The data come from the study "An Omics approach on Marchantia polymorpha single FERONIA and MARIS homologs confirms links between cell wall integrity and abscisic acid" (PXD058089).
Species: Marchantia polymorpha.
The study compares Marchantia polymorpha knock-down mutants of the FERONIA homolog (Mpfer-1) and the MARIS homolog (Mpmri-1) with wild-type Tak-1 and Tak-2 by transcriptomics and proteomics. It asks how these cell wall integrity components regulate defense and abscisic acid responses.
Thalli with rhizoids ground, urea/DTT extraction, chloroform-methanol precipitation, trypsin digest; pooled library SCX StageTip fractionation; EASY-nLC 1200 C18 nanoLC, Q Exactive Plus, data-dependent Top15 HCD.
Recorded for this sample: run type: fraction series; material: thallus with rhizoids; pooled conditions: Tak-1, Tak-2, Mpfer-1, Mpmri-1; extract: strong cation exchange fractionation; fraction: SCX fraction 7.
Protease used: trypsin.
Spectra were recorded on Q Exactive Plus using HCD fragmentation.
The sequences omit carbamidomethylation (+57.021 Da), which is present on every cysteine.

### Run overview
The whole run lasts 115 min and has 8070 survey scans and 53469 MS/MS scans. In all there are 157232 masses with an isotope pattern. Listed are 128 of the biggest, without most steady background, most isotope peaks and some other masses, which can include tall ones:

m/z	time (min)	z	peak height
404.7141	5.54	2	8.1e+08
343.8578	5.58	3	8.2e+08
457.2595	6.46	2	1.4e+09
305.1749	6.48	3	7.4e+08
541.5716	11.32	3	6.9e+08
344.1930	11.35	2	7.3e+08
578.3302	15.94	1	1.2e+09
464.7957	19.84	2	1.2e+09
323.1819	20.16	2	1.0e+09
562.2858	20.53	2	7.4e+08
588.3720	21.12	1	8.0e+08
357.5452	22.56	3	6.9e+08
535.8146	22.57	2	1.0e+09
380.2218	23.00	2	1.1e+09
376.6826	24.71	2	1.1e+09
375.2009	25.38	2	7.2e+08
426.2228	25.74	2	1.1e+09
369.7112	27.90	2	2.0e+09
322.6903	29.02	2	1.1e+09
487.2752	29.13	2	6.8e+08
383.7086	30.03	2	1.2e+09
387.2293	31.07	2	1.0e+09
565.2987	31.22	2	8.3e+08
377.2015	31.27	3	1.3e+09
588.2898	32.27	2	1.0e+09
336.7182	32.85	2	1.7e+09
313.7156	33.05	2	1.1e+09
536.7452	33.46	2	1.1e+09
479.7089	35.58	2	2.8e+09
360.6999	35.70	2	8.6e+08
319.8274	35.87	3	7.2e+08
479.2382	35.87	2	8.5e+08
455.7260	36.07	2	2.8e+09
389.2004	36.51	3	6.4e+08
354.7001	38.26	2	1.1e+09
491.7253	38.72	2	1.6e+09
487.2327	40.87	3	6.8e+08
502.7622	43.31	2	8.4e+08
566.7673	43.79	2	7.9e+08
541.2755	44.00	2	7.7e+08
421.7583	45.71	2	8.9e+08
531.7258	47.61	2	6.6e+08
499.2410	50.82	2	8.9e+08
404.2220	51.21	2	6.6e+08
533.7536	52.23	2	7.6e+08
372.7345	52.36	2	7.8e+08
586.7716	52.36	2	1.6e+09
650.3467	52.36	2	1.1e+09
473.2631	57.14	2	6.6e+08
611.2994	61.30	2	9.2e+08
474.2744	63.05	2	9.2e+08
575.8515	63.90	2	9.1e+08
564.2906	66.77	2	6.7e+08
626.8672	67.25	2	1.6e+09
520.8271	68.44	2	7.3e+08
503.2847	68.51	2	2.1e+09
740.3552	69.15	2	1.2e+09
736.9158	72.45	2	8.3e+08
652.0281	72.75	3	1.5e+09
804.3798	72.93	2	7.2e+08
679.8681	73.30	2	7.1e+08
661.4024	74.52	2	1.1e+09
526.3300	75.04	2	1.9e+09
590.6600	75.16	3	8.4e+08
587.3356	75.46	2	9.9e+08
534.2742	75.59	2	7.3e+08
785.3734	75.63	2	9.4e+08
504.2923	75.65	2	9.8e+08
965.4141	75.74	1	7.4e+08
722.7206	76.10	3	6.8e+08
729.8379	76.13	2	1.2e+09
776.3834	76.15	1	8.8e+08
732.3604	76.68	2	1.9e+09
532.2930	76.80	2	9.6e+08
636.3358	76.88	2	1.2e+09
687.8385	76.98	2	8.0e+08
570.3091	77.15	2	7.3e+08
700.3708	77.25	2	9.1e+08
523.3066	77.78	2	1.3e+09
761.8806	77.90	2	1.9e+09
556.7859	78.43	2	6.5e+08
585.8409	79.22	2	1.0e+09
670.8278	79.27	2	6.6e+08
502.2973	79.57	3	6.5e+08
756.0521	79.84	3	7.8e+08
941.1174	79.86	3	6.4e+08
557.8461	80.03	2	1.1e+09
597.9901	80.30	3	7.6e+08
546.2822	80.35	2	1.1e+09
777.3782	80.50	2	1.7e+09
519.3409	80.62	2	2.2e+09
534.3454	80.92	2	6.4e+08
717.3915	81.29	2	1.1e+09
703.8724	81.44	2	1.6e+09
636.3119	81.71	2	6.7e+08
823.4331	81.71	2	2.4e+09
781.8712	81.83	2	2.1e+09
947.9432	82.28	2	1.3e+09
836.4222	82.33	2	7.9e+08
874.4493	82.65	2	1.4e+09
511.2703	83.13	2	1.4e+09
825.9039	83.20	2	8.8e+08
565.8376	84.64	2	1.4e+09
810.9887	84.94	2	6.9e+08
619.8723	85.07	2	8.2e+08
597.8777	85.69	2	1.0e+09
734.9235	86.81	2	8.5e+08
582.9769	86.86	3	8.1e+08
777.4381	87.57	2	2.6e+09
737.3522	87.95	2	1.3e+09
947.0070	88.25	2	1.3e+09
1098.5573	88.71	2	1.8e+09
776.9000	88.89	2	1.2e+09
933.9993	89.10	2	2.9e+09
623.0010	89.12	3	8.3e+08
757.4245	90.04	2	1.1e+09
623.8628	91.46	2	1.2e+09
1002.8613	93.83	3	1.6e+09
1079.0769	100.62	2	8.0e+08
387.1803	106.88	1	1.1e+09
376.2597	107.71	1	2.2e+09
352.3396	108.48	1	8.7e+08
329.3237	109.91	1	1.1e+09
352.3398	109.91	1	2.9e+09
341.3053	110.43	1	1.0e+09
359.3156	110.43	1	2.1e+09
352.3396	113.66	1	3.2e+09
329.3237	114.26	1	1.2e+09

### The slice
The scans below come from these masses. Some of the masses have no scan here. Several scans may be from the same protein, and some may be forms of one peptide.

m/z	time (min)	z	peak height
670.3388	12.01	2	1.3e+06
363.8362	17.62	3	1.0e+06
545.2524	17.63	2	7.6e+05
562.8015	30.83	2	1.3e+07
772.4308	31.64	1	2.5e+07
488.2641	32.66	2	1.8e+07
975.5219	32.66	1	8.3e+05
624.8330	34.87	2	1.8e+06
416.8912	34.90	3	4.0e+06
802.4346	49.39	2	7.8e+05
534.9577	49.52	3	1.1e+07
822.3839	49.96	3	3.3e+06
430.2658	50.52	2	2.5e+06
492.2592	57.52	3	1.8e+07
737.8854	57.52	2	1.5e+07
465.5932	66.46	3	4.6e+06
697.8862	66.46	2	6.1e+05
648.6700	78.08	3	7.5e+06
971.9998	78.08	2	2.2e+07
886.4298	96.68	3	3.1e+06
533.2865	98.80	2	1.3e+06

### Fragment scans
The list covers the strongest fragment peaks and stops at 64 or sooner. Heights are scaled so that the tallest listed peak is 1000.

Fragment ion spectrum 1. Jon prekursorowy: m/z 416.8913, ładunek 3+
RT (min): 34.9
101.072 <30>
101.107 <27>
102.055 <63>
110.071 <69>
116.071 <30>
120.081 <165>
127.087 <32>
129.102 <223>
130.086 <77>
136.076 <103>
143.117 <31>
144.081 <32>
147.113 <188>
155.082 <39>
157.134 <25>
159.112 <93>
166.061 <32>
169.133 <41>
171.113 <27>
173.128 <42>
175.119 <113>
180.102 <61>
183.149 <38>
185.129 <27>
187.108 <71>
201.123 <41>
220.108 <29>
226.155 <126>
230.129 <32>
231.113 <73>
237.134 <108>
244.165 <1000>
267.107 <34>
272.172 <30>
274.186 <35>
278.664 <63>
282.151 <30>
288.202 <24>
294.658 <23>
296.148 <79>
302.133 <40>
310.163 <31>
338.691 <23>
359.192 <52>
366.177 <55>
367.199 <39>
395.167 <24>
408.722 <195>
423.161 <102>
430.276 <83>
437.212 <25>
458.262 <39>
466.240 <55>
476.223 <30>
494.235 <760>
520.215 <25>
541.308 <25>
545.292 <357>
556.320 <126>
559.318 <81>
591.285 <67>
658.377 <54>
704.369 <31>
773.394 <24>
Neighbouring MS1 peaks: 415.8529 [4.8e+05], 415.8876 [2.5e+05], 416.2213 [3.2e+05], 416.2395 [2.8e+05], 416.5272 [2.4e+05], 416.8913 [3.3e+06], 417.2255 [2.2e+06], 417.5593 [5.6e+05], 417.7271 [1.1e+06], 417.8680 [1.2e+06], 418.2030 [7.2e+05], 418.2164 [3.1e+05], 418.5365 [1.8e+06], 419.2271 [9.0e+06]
What each peak is: 147.113 y_1 +K; 244.165 y_2 +P; 359.192 y_3 +D; 180.102 y_3^2; 458.262 y_4 +V; 545.292 y_5 +S; 658.377 y_6 +I; 237.134 b_2 +VH; 366.177 b_3 +E; 437.212 b_4 +A; 494.235 b_5 +G; 591.285 b_6 +P; 296.148 b_6^2; 704.369 b_7 +I; 129.102 y_1-H2O; 130.086 y_1-NH3; 226.155 y_2-H2O; 476.223 b_5-H2O; 773.394 b_8-H2O; 466.240 a_5; 127.087 int GP-CO; 155.082 int GP; 159.112 int SV-CO; 173.128 int IS-CO; 187.108 int SV; 201.123 int IS; 267.107 int HE; 302.133 int SVD; 395.167 int HEAG; 101.107 imm(K); 102.055 imm(E); 110.071 imm(H)
Best match: VHEAGPISVDPK
Match probability: 0.99

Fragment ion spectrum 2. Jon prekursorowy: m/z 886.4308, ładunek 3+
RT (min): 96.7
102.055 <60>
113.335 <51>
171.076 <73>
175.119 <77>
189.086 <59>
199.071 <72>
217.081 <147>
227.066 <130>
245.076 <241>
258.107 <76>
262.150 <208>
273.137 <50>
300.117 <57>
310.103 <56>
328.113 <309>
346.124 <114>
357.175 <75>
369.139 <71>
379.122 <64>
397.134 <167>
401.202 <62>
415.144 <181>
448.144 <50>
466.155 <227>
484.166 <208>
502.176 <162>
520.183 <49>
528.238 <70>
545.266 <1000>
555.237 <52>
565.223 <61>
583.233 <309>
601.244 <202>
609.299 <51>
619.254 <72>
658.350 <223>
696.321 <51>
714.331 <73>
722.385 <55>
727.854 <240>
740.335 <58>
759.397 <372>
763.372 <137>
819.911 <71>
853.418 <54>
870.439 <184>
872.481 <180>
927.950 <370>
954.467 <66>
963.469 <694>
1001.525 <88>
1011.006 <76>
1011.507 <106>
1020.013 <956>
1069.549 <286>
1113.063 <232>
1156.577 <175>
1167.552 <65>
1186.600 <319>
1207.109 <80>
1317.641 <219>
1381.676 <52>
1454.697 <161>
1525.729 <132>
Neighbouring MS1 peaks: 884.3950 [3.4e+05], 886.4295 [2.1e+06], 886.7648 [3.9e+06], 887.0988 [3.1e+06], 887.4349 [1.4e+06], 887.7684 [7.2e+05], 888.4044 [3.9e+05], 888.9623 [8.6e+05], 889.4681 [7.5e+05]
What each peak is: 175.119 y_1 +R; 262.150 y_2 +S; 545.266 y_5 +PGE; 273.137 y_5^2; 658.350 y_6 +L; 759.397 y_7 +T; 872.481 y_8 +L; 1001.525 y_9 +E; 1186.600 y_11 +GQ; 1317.641 y_12 +M; 1454.697 y_13 +H; 727.854 y_13^2; 1525.729 y_14 +A; 763.372 y_14^2; 819.911 y_15^2 +I; 870.439 y_16^2 +T; 927.950 y_17^2 +D; 963.469 y_18^2 +A; 1020.013 y_19^2 +L; 1069.549 y_20^2 +V; 1113.063 y_21^2 +S; 1156.577 y_22^2 +S; 1207.109 y_23^2 +T; 245.076 b_2 +ED; 346.124 b_3 +T; 520.183 b_5 +SS; 619.254 b_6 +V; 528.238 y_5-NH3; 954.467 y_18-H2O^2; 1011.006 y_19-H2O^2; 1011.507 y_19-NH3^2; 227.066 b_2-H2O; 328.113 b_3-H2O; 415.144 b_4-H2O; 502.176 b_5-H2O; 601.244 b_6-H2O; 714.331 b_7-H2O; 102.055 a_1; 217.081 a_2; 171.076 int TS-H2O; 189.086 int TS; 258.107 int QE; 401.202 int LADT
Best match: EDTSSVLADTIAHMGQELTLPGESR
Match probability: 0.99

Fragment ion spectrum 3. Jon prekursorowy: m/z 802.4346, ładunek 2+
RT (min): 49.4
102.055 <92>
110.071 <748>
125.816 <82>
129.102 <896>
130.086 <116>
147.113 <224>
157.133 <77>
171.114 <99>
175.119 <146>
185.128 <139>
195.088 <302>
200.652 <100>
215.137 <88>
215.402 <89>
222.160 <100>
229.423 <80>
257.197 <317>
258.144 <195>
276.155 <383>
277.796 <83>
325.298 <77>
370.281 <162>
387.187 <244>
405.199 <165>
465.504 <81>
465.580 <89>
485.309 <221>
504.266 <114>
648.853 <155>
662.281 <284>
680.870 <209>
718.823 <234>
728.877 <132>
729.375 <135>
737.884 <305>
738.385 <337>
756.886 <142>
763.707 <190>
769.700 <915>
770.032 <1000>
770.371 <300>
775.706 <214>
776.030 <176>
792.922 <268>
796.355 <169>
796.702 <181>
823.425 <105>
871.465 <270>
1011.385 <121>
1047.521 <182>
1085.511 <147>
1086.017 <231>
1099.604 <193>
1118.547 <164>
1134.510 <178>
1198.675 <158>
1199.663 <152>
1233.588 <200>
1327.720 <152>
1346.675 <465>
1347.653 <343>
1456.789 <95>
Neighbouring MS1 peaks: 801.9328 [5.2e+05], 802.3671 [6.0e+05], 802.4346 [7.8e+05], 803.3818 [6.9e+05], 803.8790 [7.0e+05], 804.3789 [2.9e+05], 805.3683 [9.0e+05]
What each peak is: 147.113 y_1 +K; 276.155 y_2 +E; 405.199 y_3 +E; 504.266 y_4 +V; 1047.521 y_9; 1118.547 y_10 +A; 1233.588 y_11 +D; 1346.675 y_12 +L; 737.884 y_13^2 +K; 257.197 b_2 +KK; 370.281 b_3 +L; 485.309 b_4 +D; 1099.604 b_10; 1198.675 b_11 +V; 1327.720 b_12 +E; 728.877 b_13^2 +E; 129.102 y_1-H2O; 130.086 y_1-NH3; 258.144 y_2-H2O; 387.187 y_3-H2O; 729.375 y_6-NH3; 792.922 parent-H2O^2; 102.055 imm(E); 738.385 y_13^2 iso1
Best match: KKLDATAEELVEEK with an M+1 precursor
Match probability: 0.99

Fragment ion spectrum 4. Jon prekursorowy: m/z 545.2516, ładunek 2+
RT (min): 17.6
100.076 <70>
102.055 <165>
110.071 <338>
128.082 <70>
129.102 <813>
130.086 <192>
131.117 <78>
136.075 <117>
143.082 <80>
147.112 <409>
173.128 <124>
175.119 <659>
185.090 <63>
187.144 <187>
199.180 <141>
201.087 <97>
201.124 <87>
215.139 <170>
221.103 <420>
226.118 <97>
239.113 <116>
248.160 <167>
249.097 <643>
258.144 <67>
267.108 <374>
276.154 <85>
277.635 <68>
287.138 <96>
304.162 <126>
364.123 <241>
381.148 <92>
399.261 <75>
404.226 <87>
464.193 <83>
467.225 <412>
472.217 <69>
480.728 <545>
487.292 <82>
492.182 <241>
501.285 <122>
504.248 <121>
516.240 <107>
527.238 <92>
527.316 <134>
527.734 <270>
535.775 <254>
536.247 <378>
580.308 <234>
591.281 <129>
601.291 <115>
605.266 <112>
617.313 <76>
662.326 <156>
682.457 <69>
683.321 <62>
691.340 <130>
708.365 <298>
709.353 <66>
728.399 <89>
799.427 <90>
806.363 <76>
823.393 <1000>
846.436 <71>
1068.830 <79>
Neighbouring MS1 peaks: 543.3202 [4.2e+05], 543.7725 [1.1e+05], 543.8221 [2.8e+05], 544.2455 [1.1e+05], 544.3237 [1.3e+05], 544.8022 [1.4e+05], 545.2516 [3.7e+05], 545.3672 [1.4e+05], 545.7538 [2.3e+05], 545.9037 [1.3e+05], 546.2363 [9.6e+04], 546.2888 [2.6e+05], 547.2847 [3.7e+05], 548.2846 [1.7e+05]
What each peak is: 175.119 y_1 +R; 304.162 y_2 +E; 467.225 y_3 +Y; 580.308 y_4 +I; 708.365 y_5 +Q; 823.393 y_6 +D; 480.728 y_7^2 +H; 267.108 b_2 +EH; 287.138 y_2-NH3; 691.340 y_5-NH3; 806.363 y_6-NH3; 472.217 y_7-NH3^2; 249.097 b_2-H2O; 364.123 b_3-H2O; 492.182 b_4-H2O; 605.266 b_5-H2O; 102.055 a_1; 239.113 a_2; 536.247 parent-H2O^2; 381.148 int HDQ; 110.071 imm(H); 136.075 imm(Y)
Best match: EHDQIYER
Match probability: 0.99

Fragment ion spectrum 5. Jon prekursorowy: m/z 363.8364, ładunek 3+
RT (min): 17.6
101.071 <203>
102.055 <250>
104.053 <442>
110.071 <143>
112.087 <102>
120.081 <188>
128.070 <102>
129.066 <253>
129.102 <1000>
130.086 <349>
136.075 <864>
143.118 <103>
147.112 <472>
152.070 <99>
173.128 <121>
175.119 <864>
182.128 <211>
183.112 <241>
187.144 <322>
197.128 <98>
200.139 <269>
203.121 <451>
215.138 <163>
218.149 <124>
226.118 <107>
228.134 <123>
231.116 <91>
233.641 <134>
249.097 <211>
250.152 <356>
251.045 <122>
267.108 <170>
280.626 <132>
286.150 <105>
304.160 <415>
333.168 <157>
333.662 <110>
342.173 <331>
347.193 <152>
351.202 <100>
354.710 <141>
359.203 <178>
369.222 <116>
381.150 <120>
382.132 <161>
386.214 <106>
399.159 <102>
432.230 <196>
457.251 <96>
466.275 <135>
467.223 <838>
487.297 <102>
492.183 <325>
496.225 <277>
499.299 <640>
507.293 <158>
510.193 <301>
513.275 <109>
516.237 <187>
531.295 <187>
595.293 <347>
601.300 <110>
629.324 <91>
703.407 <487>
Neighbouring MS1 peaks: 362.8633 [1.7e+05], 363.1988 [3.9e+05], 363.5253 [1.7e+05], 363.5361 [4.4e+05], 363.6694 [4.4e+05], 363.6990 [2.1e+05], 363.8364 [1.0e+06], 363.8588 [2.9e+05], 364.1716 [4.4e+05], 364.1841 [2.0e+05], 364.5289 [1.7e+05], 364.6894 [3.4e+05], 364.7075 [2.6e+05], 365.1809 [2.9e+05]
The same neutral mass as scan 4, at another charge and at about the same time. The peaks in common include that scan's b_2, y_1, y_2 and y_3.
What each peak is: 175.119 y_1 +R; 304.160 y_2 +E; 467.223 y_3 +Y; 267.108 b_2 +EH; 382.132 b_3 +D; 510.193 b_4 +Q; 286.150 y_2-H2O; 249.097 b_2-H2O; 492.183 b_4-H2O; 102.055 a_1; 381.150 int HDQ; 101.071 imm(Q); 110.071 imm(H); 112.087 imm(R-NH3); 136.075 imm(Y)
Best match: EHDQIYER
Match probability: 0.99

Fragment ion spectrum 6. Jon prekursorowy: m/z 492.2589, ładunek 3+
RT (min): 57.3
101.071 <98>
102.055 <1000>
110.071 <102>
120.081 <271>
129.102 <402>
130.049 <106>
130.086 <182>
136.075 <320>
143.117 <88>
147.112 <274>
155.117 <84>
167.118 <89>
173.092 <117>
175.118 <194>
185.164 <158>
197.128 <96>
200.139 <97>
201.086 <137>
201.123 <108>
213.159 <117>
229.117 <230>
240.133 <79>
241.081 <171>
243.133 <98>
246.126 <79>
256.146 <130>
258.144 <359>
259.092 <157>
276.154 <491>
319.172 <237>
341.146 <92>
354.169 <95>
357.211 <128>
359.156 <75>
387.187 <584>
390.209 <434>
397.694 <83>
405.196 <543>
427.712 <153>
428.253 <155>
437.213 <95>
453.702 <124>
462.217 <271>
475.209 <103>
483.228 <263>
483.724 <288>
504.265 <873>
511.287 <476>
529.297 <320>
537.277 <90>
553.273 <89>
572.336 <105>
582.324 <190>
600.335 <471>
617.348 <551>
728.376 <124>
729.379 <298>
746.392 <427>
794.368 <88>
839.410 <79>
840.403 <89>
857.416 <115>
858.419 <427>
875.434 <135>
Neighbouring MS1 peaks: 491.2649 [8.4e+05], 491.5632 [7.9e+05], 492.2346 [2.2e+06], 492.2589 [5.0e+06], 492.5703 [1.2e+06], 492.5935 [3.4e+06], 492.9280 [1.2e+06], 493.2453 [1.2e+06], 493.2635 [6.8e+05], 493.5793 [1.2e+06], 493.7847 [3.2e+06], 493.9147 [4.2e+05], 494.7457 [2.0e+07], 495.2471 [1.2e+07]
What each peak is: 147.112 y_1 +K; 276.154 y_2 +E; 405.196 y_3 +E; 504.265 y_4 +V; 617.348 y_5 +L; 746.392 y_6 +E; 875.434 y_7 +E; 357.211 b_3 +KLD; 428.253 b_4 +A; 529.297 b_5 +T; 600.335 b_6 +A; 729.379 b_7 +E; 858.419 b_8 +E; 129.102 y_1-H2O; 130.086 y_1-NH3; 258.144 y_2-H2O; 387.187 y_3-H2O; 728.376 y_6-H2O; 857.416 y_7-H2O; 511.287 b_5-H2O; 256.146 b_5-H2O^2; 582.324 b_6-H2O; 840.403 b_8-H2O; 572.336 a_6; 173.092 int AT; 185.164 int LV-CO; 201.086 int AE; 201.123 int LD-CO; 213.159 int LV; 229.117 int LD; 241.081 int EE-H2O; 243.133 int EL; 259.092 int EE; 359.156 int DATA; 102.055 imm(E)
Best match: KLDATAEELVEEK
Match probability: 0.99

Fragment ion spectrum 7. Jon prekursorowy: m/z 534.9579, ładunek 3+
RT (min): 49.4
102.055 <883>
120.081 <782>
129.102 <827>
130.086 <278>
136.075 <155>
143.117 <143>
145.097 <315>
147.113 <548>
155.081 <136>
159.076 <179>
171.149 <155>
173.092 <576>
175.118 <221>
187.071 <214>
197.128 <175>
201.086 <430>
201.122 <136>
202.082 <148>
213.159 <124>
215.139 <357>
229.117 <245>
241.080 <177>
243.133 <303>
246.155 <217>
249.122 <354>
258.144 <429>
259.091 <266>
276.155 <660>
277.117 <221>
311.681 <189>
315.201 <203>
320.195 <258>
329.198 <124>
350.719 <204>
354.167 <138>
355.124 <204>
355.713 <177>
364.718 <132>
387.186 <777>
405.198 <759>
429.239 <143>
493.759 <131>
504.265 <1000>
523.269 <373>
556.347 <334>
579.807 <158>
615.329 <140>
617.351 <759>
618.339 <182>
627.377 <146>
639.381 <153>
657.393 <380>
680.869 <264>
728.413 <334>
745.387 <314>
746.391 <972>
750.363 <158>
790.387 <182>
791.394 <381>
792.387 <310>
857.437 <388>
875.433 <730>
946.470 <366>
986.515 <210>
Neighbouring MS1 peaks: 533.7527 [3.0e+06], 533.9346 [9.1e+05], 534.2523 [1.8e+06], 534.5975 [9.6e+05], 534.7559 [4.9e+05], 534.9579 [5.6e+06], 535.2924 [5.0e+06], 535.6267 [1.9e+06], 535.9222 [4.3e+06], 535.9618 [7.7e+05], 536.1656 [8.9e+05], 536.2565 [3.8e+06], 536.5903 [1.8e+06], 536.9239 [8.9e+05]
Compared with scan 6, the neutral mass is about 128.10 Da heavier. Shared peaks include that scan's y_1, y_2, y_3, y_4, y_5, y_6 and y_7. Shifted by that mass: scan 6's b_4 to 556.347 (b_5 here), b_5 to 657.393 (b_6 here), b_8 to 986.515 (b_9 here).
What each peak is: 147.113 y_1 +K; 276.155 y_2 +E; 405.198 y_3 +E; 504.265 y_4 +V; 617.351 y_5 +L; 746.391 y_6 +E; 875.433 y_7 +E; 946.470 y_8 +A; 129.102 b_2^2 +KK; 556.347 b_5 +LDA; 657.393 b_6 +T; 329.198 b_6^2; 364.718 b_7^2 +A; 429.239 b_8^2 +E; 986.515 b_9 +E; 493.759 b_9^2; 130.086 y_1-NH3; 258.144 y_2-H2O; 387.186 y_3-H2O; 639.381 b_6-H2O; 320.195 b_6-H2O^2; 355.713 b_7-H2O^2; 145.097 int AT-CO; 155.081 int AT-H2O; 159.076 int DA-CO; 173.092 int AT; 187.071 int DA; 201.086 int AE; 201.122 int LD-CO; 213.159 int LV; 215.139 int EL-CO; 229.117 int LD; 241.080 int EE-H2O; 243.133 int EL; 259.091 int EE; 102.055 imm(E)
Best match: KKLDATAEELVEEK
Match probability: 0.99

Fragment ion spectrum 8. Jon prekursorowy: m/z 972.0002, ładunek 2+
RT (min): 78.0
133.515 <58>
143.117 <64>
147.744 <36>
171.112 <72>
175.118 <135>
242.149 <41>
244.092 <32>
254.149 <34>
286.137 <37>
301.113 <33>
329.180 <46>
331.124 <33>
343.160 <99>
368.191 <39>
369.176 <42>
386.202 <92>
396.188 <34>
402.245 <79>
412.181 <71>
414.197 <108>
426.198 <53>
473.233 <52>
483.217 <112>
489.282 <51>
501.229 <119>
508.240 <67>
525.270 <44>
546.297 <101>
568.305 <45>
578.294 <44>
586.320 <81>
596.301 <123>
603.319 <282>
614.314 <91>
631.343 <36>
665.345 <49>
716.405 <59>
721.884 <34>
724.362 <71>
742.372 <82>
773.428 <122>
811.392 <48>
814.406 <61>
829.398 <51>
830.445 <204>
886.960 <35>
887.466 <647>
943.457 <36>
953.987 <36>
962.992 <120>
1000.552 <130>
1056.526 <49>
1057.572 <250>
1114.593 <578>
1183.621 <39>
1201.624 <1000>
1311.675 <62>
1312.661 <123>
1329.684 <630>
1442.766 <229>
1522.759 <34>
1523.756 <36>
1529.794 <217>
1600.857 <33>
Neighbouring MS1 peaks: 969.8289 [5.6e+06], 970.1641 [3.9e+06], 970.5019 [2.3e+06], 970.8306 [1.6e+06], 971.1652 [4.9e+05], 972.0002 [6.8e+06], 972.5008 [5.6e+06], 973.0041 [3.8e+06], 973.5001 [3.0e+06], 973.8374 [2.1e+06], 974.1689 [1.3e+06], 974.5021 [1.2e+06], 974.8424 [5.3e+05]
What each peak is: 175.118 y_1 +R; 402.245 y_4 +GGL; 489.282 y_5 +S; 546.297 y_6 +G; 603.319 y_7 +G; 716.405 y_8 +L; 773.428 y_9 +G; 830.445 y_10 +G; 887.466 y_11 +G; 1000.552 y_12 +L; 1057.572 y_13 +G; 1114.593 y_14 +G; 1201.624 y_15 +S; 1329.684 y_16 +Q; 665.345 y_16^2; 1442.766 y_17 +L; 721.884 y_17^2; 1529.794 y_18 +S; 171.112 b_2 +GL; 343.160 b_4 +GD; 414.197 b_5 +A; 501.229 b_6 +S; 614.314 b_7 +L; 742.372 b_8 +Q; 829.398 b_9 +S; 1056.526 b_12 +GGL; 1183.621 y_15-H2O; 1311.675 y_16-H2O; 1312.661 y_16-NH3; 396.188 b_5-H2O; 483.217 b_6-H2O; 596.301 b_7-H2O; 724.362 b_8-H2O; 811.392 b_9-H2O; 143.117 a_2; 386.202 a_5; 473.233 a_6; 586.320 a_7; 962.992 parent-H2O^2; 242.149 int LQ; 244.092 int GDA; 286.137 int LGD; 329.180 int SLQ; 331.124 int GDAS
Best match: GLGDASLQSGGLGGGLGGSGGLR
Match probability: 0.99

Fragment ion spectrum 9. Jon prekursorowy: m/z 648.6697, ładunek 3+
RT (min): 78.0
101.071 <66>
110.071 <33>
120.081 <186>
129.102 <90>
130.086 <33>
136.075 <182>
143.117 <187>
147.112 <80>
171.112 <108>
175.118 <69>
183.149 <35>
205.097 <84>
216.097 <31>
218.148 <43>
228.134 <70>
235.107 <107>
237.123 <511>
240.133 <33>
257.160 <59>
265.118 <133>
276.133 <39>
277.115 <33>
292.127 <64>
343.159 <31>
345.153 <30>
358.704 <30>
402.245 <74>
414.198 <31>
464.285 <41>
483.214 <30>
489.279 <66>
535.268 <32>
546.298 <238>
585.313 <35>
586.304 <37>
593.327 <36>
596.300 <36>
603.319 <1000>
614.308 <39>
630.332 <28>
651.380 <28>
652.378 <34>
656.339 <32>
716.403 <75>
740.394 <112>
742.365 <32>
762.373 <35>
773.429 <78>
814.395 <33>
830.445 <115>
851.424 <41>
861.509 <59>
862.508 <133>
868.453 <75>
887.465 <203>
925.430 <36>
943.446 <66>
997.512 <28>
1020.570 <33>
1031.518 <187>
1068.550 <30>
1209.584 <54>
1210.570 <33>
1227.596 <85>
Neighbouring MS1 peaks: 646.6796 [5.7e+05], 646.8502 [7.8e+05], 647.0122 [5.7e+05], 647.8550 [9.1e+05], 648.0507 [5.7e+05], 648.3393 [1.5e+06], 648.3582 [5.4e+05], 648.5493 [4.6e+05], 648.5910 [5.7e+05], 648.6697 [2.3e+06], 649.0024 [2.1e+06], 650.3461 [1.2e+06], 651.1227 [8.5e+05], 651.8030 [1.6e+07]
What each peak is: 175.118 y_1 +R; 402.245 y_4 +GGL; 489.279 y_5 +S; 546.298 y_6 +G; 603.319 y_7 +G; 716.403 y_8 +L; 358.704 y_8^2; 773.429 y_9 +G; 830.445 y_10 +G; 887.465 y_11 +G; 171.112 b_2 +GL; 228.134 b_3 +G; 343.159 b_4 +D; 414.198 b_5 +A; 614.308 b_7 +SL; 742.365 b_8 +Q; 943.446 b_11 +SGG; 1227.596 b_15; 585.313 y_7-H2O; 656.339 y_16-H2O^2; 483.214 b_6-H2O; 596.300 b_7-H2O; 925.430 b_11-H2O; 1209.584 b_15-H2O; 1210.570 b_15-NH3; 143.117 a_2; 216.097 int QS; 101.071 imm(Q)
Best match: GLGDASLQSGGLGGGLGGSGGLR with an M+1 precursor
Match probability: 0.99

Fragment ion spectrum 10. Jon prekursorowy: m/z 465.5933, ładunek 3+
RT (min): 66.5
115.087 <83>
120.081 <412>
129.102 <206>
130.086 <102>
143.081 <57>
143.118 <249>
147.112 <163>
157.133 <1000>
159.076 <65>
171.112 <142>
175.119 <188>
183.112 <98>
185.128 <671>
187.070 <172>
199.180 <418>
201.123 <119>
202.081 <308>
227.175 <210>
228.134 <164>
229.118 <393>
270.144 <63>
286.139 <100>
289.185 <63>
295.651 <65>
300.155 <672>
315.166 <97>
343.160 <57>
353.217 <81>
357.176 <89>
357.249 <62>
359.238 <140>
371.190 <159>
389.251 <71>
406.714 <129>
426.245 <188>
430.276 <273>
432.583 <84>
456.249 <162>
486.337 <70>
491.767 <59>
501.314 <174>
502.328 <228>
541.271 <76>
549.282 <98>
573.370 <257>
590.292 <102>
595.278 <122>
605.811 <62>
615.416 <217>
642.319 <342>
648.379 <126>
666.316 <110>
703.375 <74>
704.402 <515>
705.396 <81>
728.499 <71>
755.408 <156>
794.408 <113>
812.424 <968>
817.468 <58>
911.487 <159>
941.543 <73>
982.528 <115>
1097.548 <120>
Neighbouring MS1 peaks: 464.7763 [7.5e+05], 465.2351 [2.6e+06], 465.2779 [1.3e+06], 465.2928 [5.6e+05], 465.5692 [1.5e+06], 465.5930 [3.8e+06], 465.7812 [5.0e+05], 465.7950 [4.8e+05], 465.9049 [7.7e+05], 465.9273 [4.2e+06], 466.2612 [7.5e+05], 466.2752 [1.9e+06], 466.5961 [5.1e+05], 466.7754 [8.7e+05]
What each peak is: 147.112 y_1 +K; 289.185 y_3 +AA; 426.245 y_4 +H; 541.271 y_5 +D; 642.319 y_6 +T; 755.408 y_7 +L; 812.424 y_8 +G; 406.714 y_8^2; 911.487 y_9 +V; 456.249 y_9^2; 982.528 y_10 +A; 491.767 y_10^2; 1097.548 y_11 +D; 549.282 y_11^2; 185.128 b_2 +LA; 129.102 y_1-H2O; 130.086 y_1-NH3; 201.123 y_2-NH3; 794.408 y_8-H2O; 157.133 a_2; 228.134 int AVG; 286.139 int DAV; 300.155 int ALD; 343.160 int DAVG; 371.190 int ALDA
Best match: LALDAVGLTDHAAK
Match probability: 0.99
Likely co-fragmented peptide: DKCAVGDFAAAIR [z=3] - 175.119 y_1; 359.238 y_3; 430.276 y_4; 501.314 y_5; 648.379 y_6

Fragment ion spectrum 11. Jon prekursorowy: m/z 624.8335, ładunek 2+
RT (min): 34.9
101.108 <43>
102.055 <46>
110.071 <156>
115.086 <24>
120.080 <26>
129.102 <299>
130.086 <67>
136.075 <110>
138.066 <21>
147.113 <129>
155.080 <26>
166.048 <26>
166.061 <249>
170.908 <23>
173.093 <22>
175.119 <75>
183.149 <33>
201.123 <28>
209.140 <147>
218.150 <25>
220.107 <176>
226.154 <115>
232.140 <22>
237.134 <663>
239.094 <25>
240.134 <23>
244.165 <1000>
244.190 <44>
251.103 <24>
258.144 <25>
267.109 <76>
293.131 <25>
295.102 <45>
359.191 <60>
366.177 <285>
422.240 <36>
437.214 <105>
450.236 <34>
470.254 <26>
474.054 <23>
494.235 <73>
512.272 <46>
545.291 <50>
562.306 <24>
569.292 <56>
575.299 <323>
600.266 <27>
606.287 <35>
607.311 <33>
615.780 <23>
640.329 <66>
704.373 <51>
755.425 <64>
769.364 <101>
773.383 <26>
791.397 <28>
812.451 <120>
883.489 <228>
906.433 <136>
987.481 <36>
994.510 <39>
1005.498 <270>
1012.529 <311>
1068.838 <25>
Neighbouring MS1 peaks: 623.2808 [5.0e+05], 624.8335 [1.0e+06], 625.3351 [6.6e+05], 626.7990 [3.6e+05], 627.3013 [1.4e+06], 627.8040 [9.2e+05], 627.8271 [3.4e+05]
The same neutral mass as scan 1, in a different charge state and at about the same time. Recurring here: scan 1's b_3, b_4, b_5, b_7, y_1, y_2, y_3 and y_5.
What each peak is: 147.113 y_1 +K; 244.165 y_2 +P; 359.191 y_3 +D; 545.291 y_5 +SV; 755.425 y_7 +PI; 812.451 y_8 +G; 883.489 y_9 +A; 1012.529 y_10 +E; 575.299 y_11^2 +H; 237.134 b_2 +VH; 366.177 b_3 +E; 437.214 b_4 +A; 494.235 b_5 +G; 704.373 b_7 +PI; 791.397 b_8 +S; 1005.498 b_10 +VD; 129.102 y_1-H2O; 130.086 y_1-NH3; 226.154 y_2-H2O; 994.510 y_10-H2O; 987.481 b_10-H2O; 209.140 a_2; 155.080 int GP; 201.123 int IS; 267.109 int HE; 512.272 int PISVD; 101.108 imm(K); 102.055 imm(E); 110.071 imm(H)
Best match: VHEAGPISVDPK
Match probability: 0.99

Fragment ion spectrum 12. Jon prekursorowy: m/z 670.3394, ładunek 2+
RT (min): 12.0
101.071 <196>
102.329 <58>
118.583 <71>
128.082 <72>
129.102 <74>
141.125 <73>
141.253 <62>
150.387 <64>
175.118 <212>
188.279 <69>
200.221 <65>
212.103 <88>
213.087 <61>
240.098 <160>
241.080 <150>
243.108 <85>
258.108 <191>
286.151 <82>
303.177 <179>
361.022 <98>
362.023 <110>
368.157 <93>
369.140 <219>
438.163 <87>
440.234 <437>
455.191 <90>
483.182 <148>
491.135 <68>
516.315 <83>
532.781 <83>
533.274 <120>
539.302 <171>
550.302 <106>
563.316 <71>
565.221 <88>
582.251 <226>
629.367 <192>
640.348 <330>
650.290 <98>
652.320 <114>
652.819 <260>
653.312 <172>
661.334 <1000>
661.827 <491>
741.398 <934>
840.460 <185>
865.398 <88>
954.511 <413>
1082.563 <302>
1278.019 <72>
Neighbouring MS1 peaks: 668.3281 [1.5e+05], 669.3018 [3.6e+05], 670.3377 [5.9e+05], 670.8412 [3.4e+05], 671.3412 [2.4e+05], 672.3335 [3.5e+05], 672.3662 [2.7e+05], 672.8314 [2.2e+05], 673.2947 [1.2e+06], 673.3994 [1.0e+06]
What each peak is: 175.118 y_1 +R; 303.177 y_2 +Q; 440.234 y_3 +H; 539.302 y_4 +V; 640.348 y_5 +T; 741.398 y_6 +T; 840.460 y_7 +V; 954.511 y_8 +N; 1082.563 y_9 +Q; 258.108 b_2 +QE; 286.151 y_2-NH3; 532.781 y_9-H2O^2; 533.274 y_9-NH3^2; 240.098 b_2-H2O; 241.080 b_2-NH3; 368.157 b_3-H2O; 369.140 b_3-NH3; 483.182 b_4-NH3; 582.251 b_5-NH3; 101.071 a_1; 661.334 parent-H2O^2; 661.827 parent-NH3^2; 243.108 int QN
Best match: QEQNVTTVHQR
Match probability: 0.99

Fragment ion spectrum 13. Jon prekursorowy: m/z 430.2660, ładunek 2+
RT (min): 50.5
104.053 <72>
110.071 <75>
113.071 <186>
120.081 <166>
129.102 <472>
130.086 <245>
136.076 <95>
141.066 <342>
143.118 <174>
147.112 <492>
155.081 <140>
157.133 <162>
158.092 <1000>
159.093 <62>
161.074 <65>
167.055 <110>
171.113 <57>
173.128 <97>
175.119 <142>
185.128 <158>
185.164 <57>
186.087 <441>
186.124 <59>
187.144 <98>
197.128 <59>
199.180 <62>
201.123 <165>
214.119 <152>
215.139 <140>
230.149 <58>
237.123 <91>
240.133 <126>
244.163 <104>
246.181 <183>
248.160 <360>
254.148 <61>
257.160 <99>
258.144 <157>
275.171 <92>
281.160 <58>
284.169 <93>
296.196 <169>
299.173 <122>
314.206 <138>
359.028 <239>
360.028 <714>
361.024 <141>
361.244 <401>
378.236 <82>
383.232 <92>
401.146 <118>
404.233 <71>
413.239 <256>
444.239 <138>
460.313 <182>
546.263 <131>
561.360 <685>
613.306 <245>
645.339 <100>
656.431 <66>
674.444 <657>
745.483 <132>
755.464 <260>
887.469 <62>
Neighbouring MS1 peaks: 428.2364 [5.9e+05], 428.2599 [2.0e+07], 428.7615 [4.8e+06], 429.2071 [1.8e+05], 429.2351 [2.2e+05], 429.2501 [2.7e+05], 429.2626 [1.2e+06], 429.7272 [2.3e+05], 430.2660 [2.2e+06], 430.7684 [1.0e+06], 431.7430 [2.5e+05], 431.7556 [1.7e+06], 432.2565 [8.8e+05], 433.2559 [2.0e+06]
What each peak is: 147.112 y_1 +K; 248.160 y_2 +T; 361.244 y_3 +L; 460.313 y_4 +V; 561.360 y_5 +T; 674.444 y_6 +L; 745.483 y_7 +A; 186.087 b_2 +NA; 299.173 b_3 +L; 129.102 y_1-H2O; 130.086 y_1-NH3; 230.149 y_2-H2O; 656.431 y_6-H2O; 281.160 b_3-H2O; 158.092 a_2; 157.133 int AL-CO; 173.128 int TV-CO; 185.128 int AL; 187.144 int LT-CO; 197.128 int LT-H2O; 201.123 int TV; 215.139 int LT; 296.196 int LTV-H2O; 314.206 int LTV
Best match: NALTVLTK
Match probability: 0.99

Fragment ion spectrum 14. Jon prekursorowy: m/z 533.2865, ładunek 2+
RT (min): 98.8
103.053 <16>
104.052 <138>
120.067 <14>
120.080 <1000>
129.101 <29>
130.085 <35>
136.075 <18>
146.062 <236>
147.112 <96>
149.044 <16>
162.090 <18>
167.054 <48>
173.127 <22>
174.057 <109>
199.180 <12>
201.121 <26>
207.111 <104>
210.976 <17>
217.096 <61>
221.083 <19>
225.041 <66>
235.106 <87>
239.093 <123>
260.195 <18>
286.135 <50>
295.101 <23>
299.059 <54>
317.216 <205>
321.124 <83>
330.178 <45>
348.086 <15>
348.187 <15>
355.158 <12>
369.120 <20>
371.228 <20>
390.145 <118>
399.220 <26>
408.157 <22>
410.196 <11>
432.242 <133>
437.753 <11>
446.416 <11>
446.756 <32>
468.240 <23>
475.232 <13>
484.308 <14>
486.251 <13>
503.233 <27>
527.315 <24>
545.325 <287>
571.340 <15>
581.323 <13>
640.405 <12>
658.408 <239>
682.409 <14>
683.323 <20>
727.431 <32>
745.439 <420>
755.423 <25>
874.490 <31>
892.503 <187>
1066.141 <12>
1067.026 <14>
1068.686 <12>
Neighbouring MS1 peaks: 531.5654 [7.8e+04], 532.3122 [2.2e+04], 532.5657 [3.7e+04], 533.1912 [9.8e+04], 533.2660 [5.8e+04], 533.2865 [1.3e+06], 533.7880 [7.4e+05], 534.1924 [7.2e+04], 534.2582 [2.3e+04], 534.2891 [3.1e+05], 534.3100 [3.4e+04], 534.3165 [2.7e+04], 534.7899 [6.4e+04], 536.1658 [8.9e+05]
What each peak is: 147.112 y_1 +K; 260.195 y_2 +L; 317.216 y_3 +G; 892.503 y_8; 446.756 y_8^2; 174.057 b_1 +(ac)-M; 129.101 y_1-H2O; 130.085 y_1-NH3; 874.490 y_8-H2O; 437.753 y_8-H2O^2; 146.062 a_1; 173.127 int LS-CO; 201.121 int LS; 330.178 int SIF-H2O; 348.187 int SIF; 104.052 imm(M); 120.080 imm(F)
Best match: (ac)-MDLSIFGLK
Match probability: 0.30

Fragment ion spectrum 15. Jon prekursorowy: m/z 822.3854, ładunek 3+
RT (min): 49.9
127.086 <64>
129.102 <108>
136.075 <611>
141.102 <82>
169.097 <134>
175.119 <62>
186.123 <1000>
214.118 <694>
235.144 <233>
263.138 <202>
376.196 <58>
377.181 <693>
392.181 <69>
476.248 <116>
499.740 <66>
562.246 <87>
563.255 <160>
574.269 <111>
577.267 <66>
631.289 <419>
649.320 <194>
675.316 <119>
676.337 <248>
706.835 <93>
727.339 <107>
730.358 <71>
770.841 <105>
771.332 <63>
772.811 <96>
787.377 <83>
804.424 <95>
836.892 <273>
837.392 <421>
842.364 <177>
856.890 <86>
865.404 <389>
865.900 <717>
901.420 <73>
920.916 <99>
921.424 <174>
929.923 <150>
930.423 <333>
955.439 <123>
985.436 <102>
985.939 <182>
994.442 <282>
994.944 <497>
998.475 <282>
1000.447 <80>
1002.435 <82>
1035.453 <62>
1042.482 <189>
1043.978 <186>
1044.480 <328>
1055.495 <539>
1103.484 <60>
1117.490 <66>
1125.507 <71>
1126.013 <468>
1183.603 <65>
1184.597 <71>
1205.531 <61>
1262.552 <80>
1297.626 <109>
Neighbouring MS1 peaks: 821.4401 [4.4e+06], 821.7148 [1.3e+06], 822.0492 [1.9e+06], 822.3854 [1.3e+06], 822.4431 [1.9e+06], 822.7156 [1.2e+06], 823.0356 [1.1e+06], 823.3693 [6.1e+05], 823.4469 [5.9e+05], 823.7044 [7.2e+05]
What each peak is: 175.119 y_1 +R; 574.269 y_8; 631.289 y_9 +G; 730.358 y_10 +V; 787.377 y_11 +G; 901.420 y_13 +GG; 998.475 y_14 +P; 499.740 y_14^2; 1055.495 y_15 +G; 1297.626 y_17 +NK; 649.320 y_17^2; 706.835 y_18^2 +D; 836.892 y_20^2 +PY; 865.404 y_21^2 +G; 929.923 y_22^2 +E; 994.442 y_23^2 +E; 1043.978 y_24^2 +V; 1125.507 y_25^2 +Y; 214.118 b_2 +NV; 377.181 b_3 +Y; 476.248 b_4 +V; 856.890 y_21-NH3^2; 920.916 y_22-H2O^2; 985.436 y_23-H2O^2; 985.939 y_23-NH3^2; 186.123 a_2; 235.144 int VY-CO; 263.138 int VY; 392.181 int YVE; 136.075 imm(Y); 837.392 y_20^2 iso1; 865.900 y_21^2 iso1; 921.424 y_22-H2O^2 iso1; 930.423 y_22^2 iso1; 994.944 y_23^2 iso1; 1044.480 y_24^2 iso1; 1126.013 y_25^2 iso1
Best match: NVYVEEGPYDNKGPGGGVGGGGGGGGR with an M+2 precursor
Match probability: 0.99

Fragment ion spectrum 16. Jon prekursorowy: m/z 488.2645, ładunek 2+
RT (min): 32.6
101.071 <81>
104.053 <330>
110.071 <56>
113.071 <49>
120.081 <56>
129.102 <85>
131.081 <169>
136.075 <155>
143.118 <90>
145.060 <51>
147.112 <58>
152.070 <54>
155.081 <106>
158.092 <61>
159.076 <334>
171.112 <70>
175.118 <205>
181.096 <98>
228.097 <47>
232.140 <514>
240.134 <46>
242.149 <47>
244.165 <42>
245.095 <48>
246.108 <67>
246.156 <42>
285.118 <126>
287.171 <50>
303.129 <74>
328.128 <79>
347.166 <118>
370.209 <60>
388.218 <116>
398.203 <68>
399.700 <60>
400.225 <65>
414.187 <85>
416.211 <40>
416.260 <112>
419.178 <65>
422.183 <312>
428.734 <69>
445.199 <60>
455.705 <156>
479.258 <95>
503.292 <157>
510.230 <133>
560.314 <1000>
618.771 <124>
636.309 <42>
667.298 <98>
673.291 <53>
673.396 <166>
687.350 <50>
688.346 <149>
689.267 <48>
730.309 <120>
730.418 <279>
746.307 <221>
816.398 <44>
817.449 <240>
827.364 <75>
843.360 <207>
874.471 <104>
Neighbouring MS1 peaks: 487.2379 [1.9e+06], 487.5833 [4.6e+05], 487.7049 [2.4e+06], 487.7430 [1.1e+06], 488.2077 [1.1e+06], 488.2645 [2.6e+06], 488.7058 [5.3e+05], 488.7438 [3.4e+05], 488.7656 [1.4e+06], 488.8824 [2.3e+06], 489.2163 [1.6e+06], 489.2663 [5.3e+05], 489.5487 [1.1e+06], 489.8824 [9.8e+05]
What each peak is: 175.118 y_1 +R; 246.156 y_2 +A; 416.260 y_4 +GL; 503.292 y_5 +S; 560.314 y_6 +G; 673.396 y_7 +L; 730.418 y_8 +G; 817.449 y_9 +S; 874.471 y_10 +G; 159.076 b_2 +TG; 246.108 b_3 +S; 303.129 b_4 +G; 416.211 b_5 +L; 158.092 y_1-NH3; 400.225 y_9-H2O^2; 428.734 y_10-H2O^2; 228.097 b_3-H2O; 285.118 b_4-H2O; 398.203 b_5-H2O; 131.081 a_2; 388.218 a_5; 479.258 parent-H2O^2; 143.118 int GL-CO; 145.060 int GS; 171.112 int GL; 242.149 int GLA
Best match: TGSGLGSGLAR
Match probability: 0.99
Likely co-fragmented peptide: M(ox)PGYYDGR [z=2] - 232.140 y_2; 245.095 b_2; 347.166 y_3; 510.230 y_4; 673.291 y_5; 730.309 y_6; 827.364 y_7

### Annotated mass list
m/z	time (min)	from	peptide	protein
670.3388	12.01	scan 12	QEQNVTTVHQR	THO complex subunit 2 (A0AAF6AS82)
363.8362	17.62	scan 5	EHDQIYER	THO complex subunit 2 (A0AAF6AS82)
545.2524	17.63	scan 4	EHDQIYER	THO complex subunit 2 (A0AAF6AS82)
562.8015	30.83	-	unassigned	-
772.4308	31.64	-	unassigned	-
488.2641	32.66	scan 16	TGSGLGSGLAR	Uncharacterized protein (A0A176VSN3)
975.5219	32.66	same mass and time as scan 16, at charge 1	TGSGLGSGLAR	Uncharacterized protein (A0A176VSN3)
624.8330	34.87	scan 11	VHEAGPISVDPK	THO complex subunit 2 (A0AAF6AS82)
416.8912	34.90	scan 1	VHEAGPISVDPK	THO complex subunit 2 (A0AAF6AS82)
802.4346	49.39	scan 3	KKLDATAEELVEEK with an M+1 precursor	Malate dehydrogenase (A0A176WUC7)
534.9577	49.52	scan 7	KKLDATAEELVEEK	Malate dehydrogenase (A0A176WUC7)
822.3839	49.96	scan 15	NVYVEEGPYDNKGPGGGVGGGGGGGGR with an M+2 precursor	THO complex subunit 2 (A0AAF6AS82)
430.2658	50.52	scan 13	NALTVLTK	THO complex subunit 2 (A0AAF6AS82)
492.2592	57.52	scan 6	KLDATAEELVEEK	Malate dehydrogenase (A0A176WUC7)
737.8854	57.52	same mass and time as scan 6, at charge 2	KLDATAEELVEEK	Malate dehydrogenase (A0A176WUC7)
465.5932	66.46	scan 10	LALDAVGLTDHAAK	THO complex subunit 2 (A0AAF6AS82)
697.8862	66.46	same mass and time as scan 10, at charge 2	LALDAVGLTDHAAK	THO complex subunit 2 (A0AAF6AS82)
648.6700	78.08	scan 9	GLGDASLQSGGLGGGLGGSGGLR with an M+1 precursor	Uncharacterized protein (A0A176VSN3)
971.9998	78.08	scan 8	GLGDASLQSGGLGGGLGGSGGLR	Uncharacterized protein (A0A176VSN3)
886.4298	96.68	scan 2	EDTSSVLADTIAHMGQELTLPGESR	THO complex subunit 2 (A0AAF6AS82)
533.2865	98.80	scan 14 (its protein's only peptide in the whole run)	(ac)-MDLSIFGLK (only a guess)	Uncharacterized protein (A0AAF6BNF4), if the peptide is right (rests on one peptide)

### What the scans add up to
- Scans 1, 2, 4, 5, 10, 11, 12, 13 and 15: 7 peptides of THO complex subunit 2 (Mp_1g20320, A0AAF6AS82). These scans cover residues 57-95, 422-433, 1002-1012, 1175-1182, 1912-1938 and 1950-1957 of its 1978 residues.
- Scans 3, 6 and 7: 2 peptides of Malate dehydrogenase (AXG93_2557s1030, A0A176WUC7). These scans cover residues 308-321 of its 330 residues.
- Scans 8, 9 and 16: 2 peptides of Uncharacterized protein (AXG93_3903s1030, A0A176VSN3). These scans cover residues 174-196 and 208-218 of its 365 residues.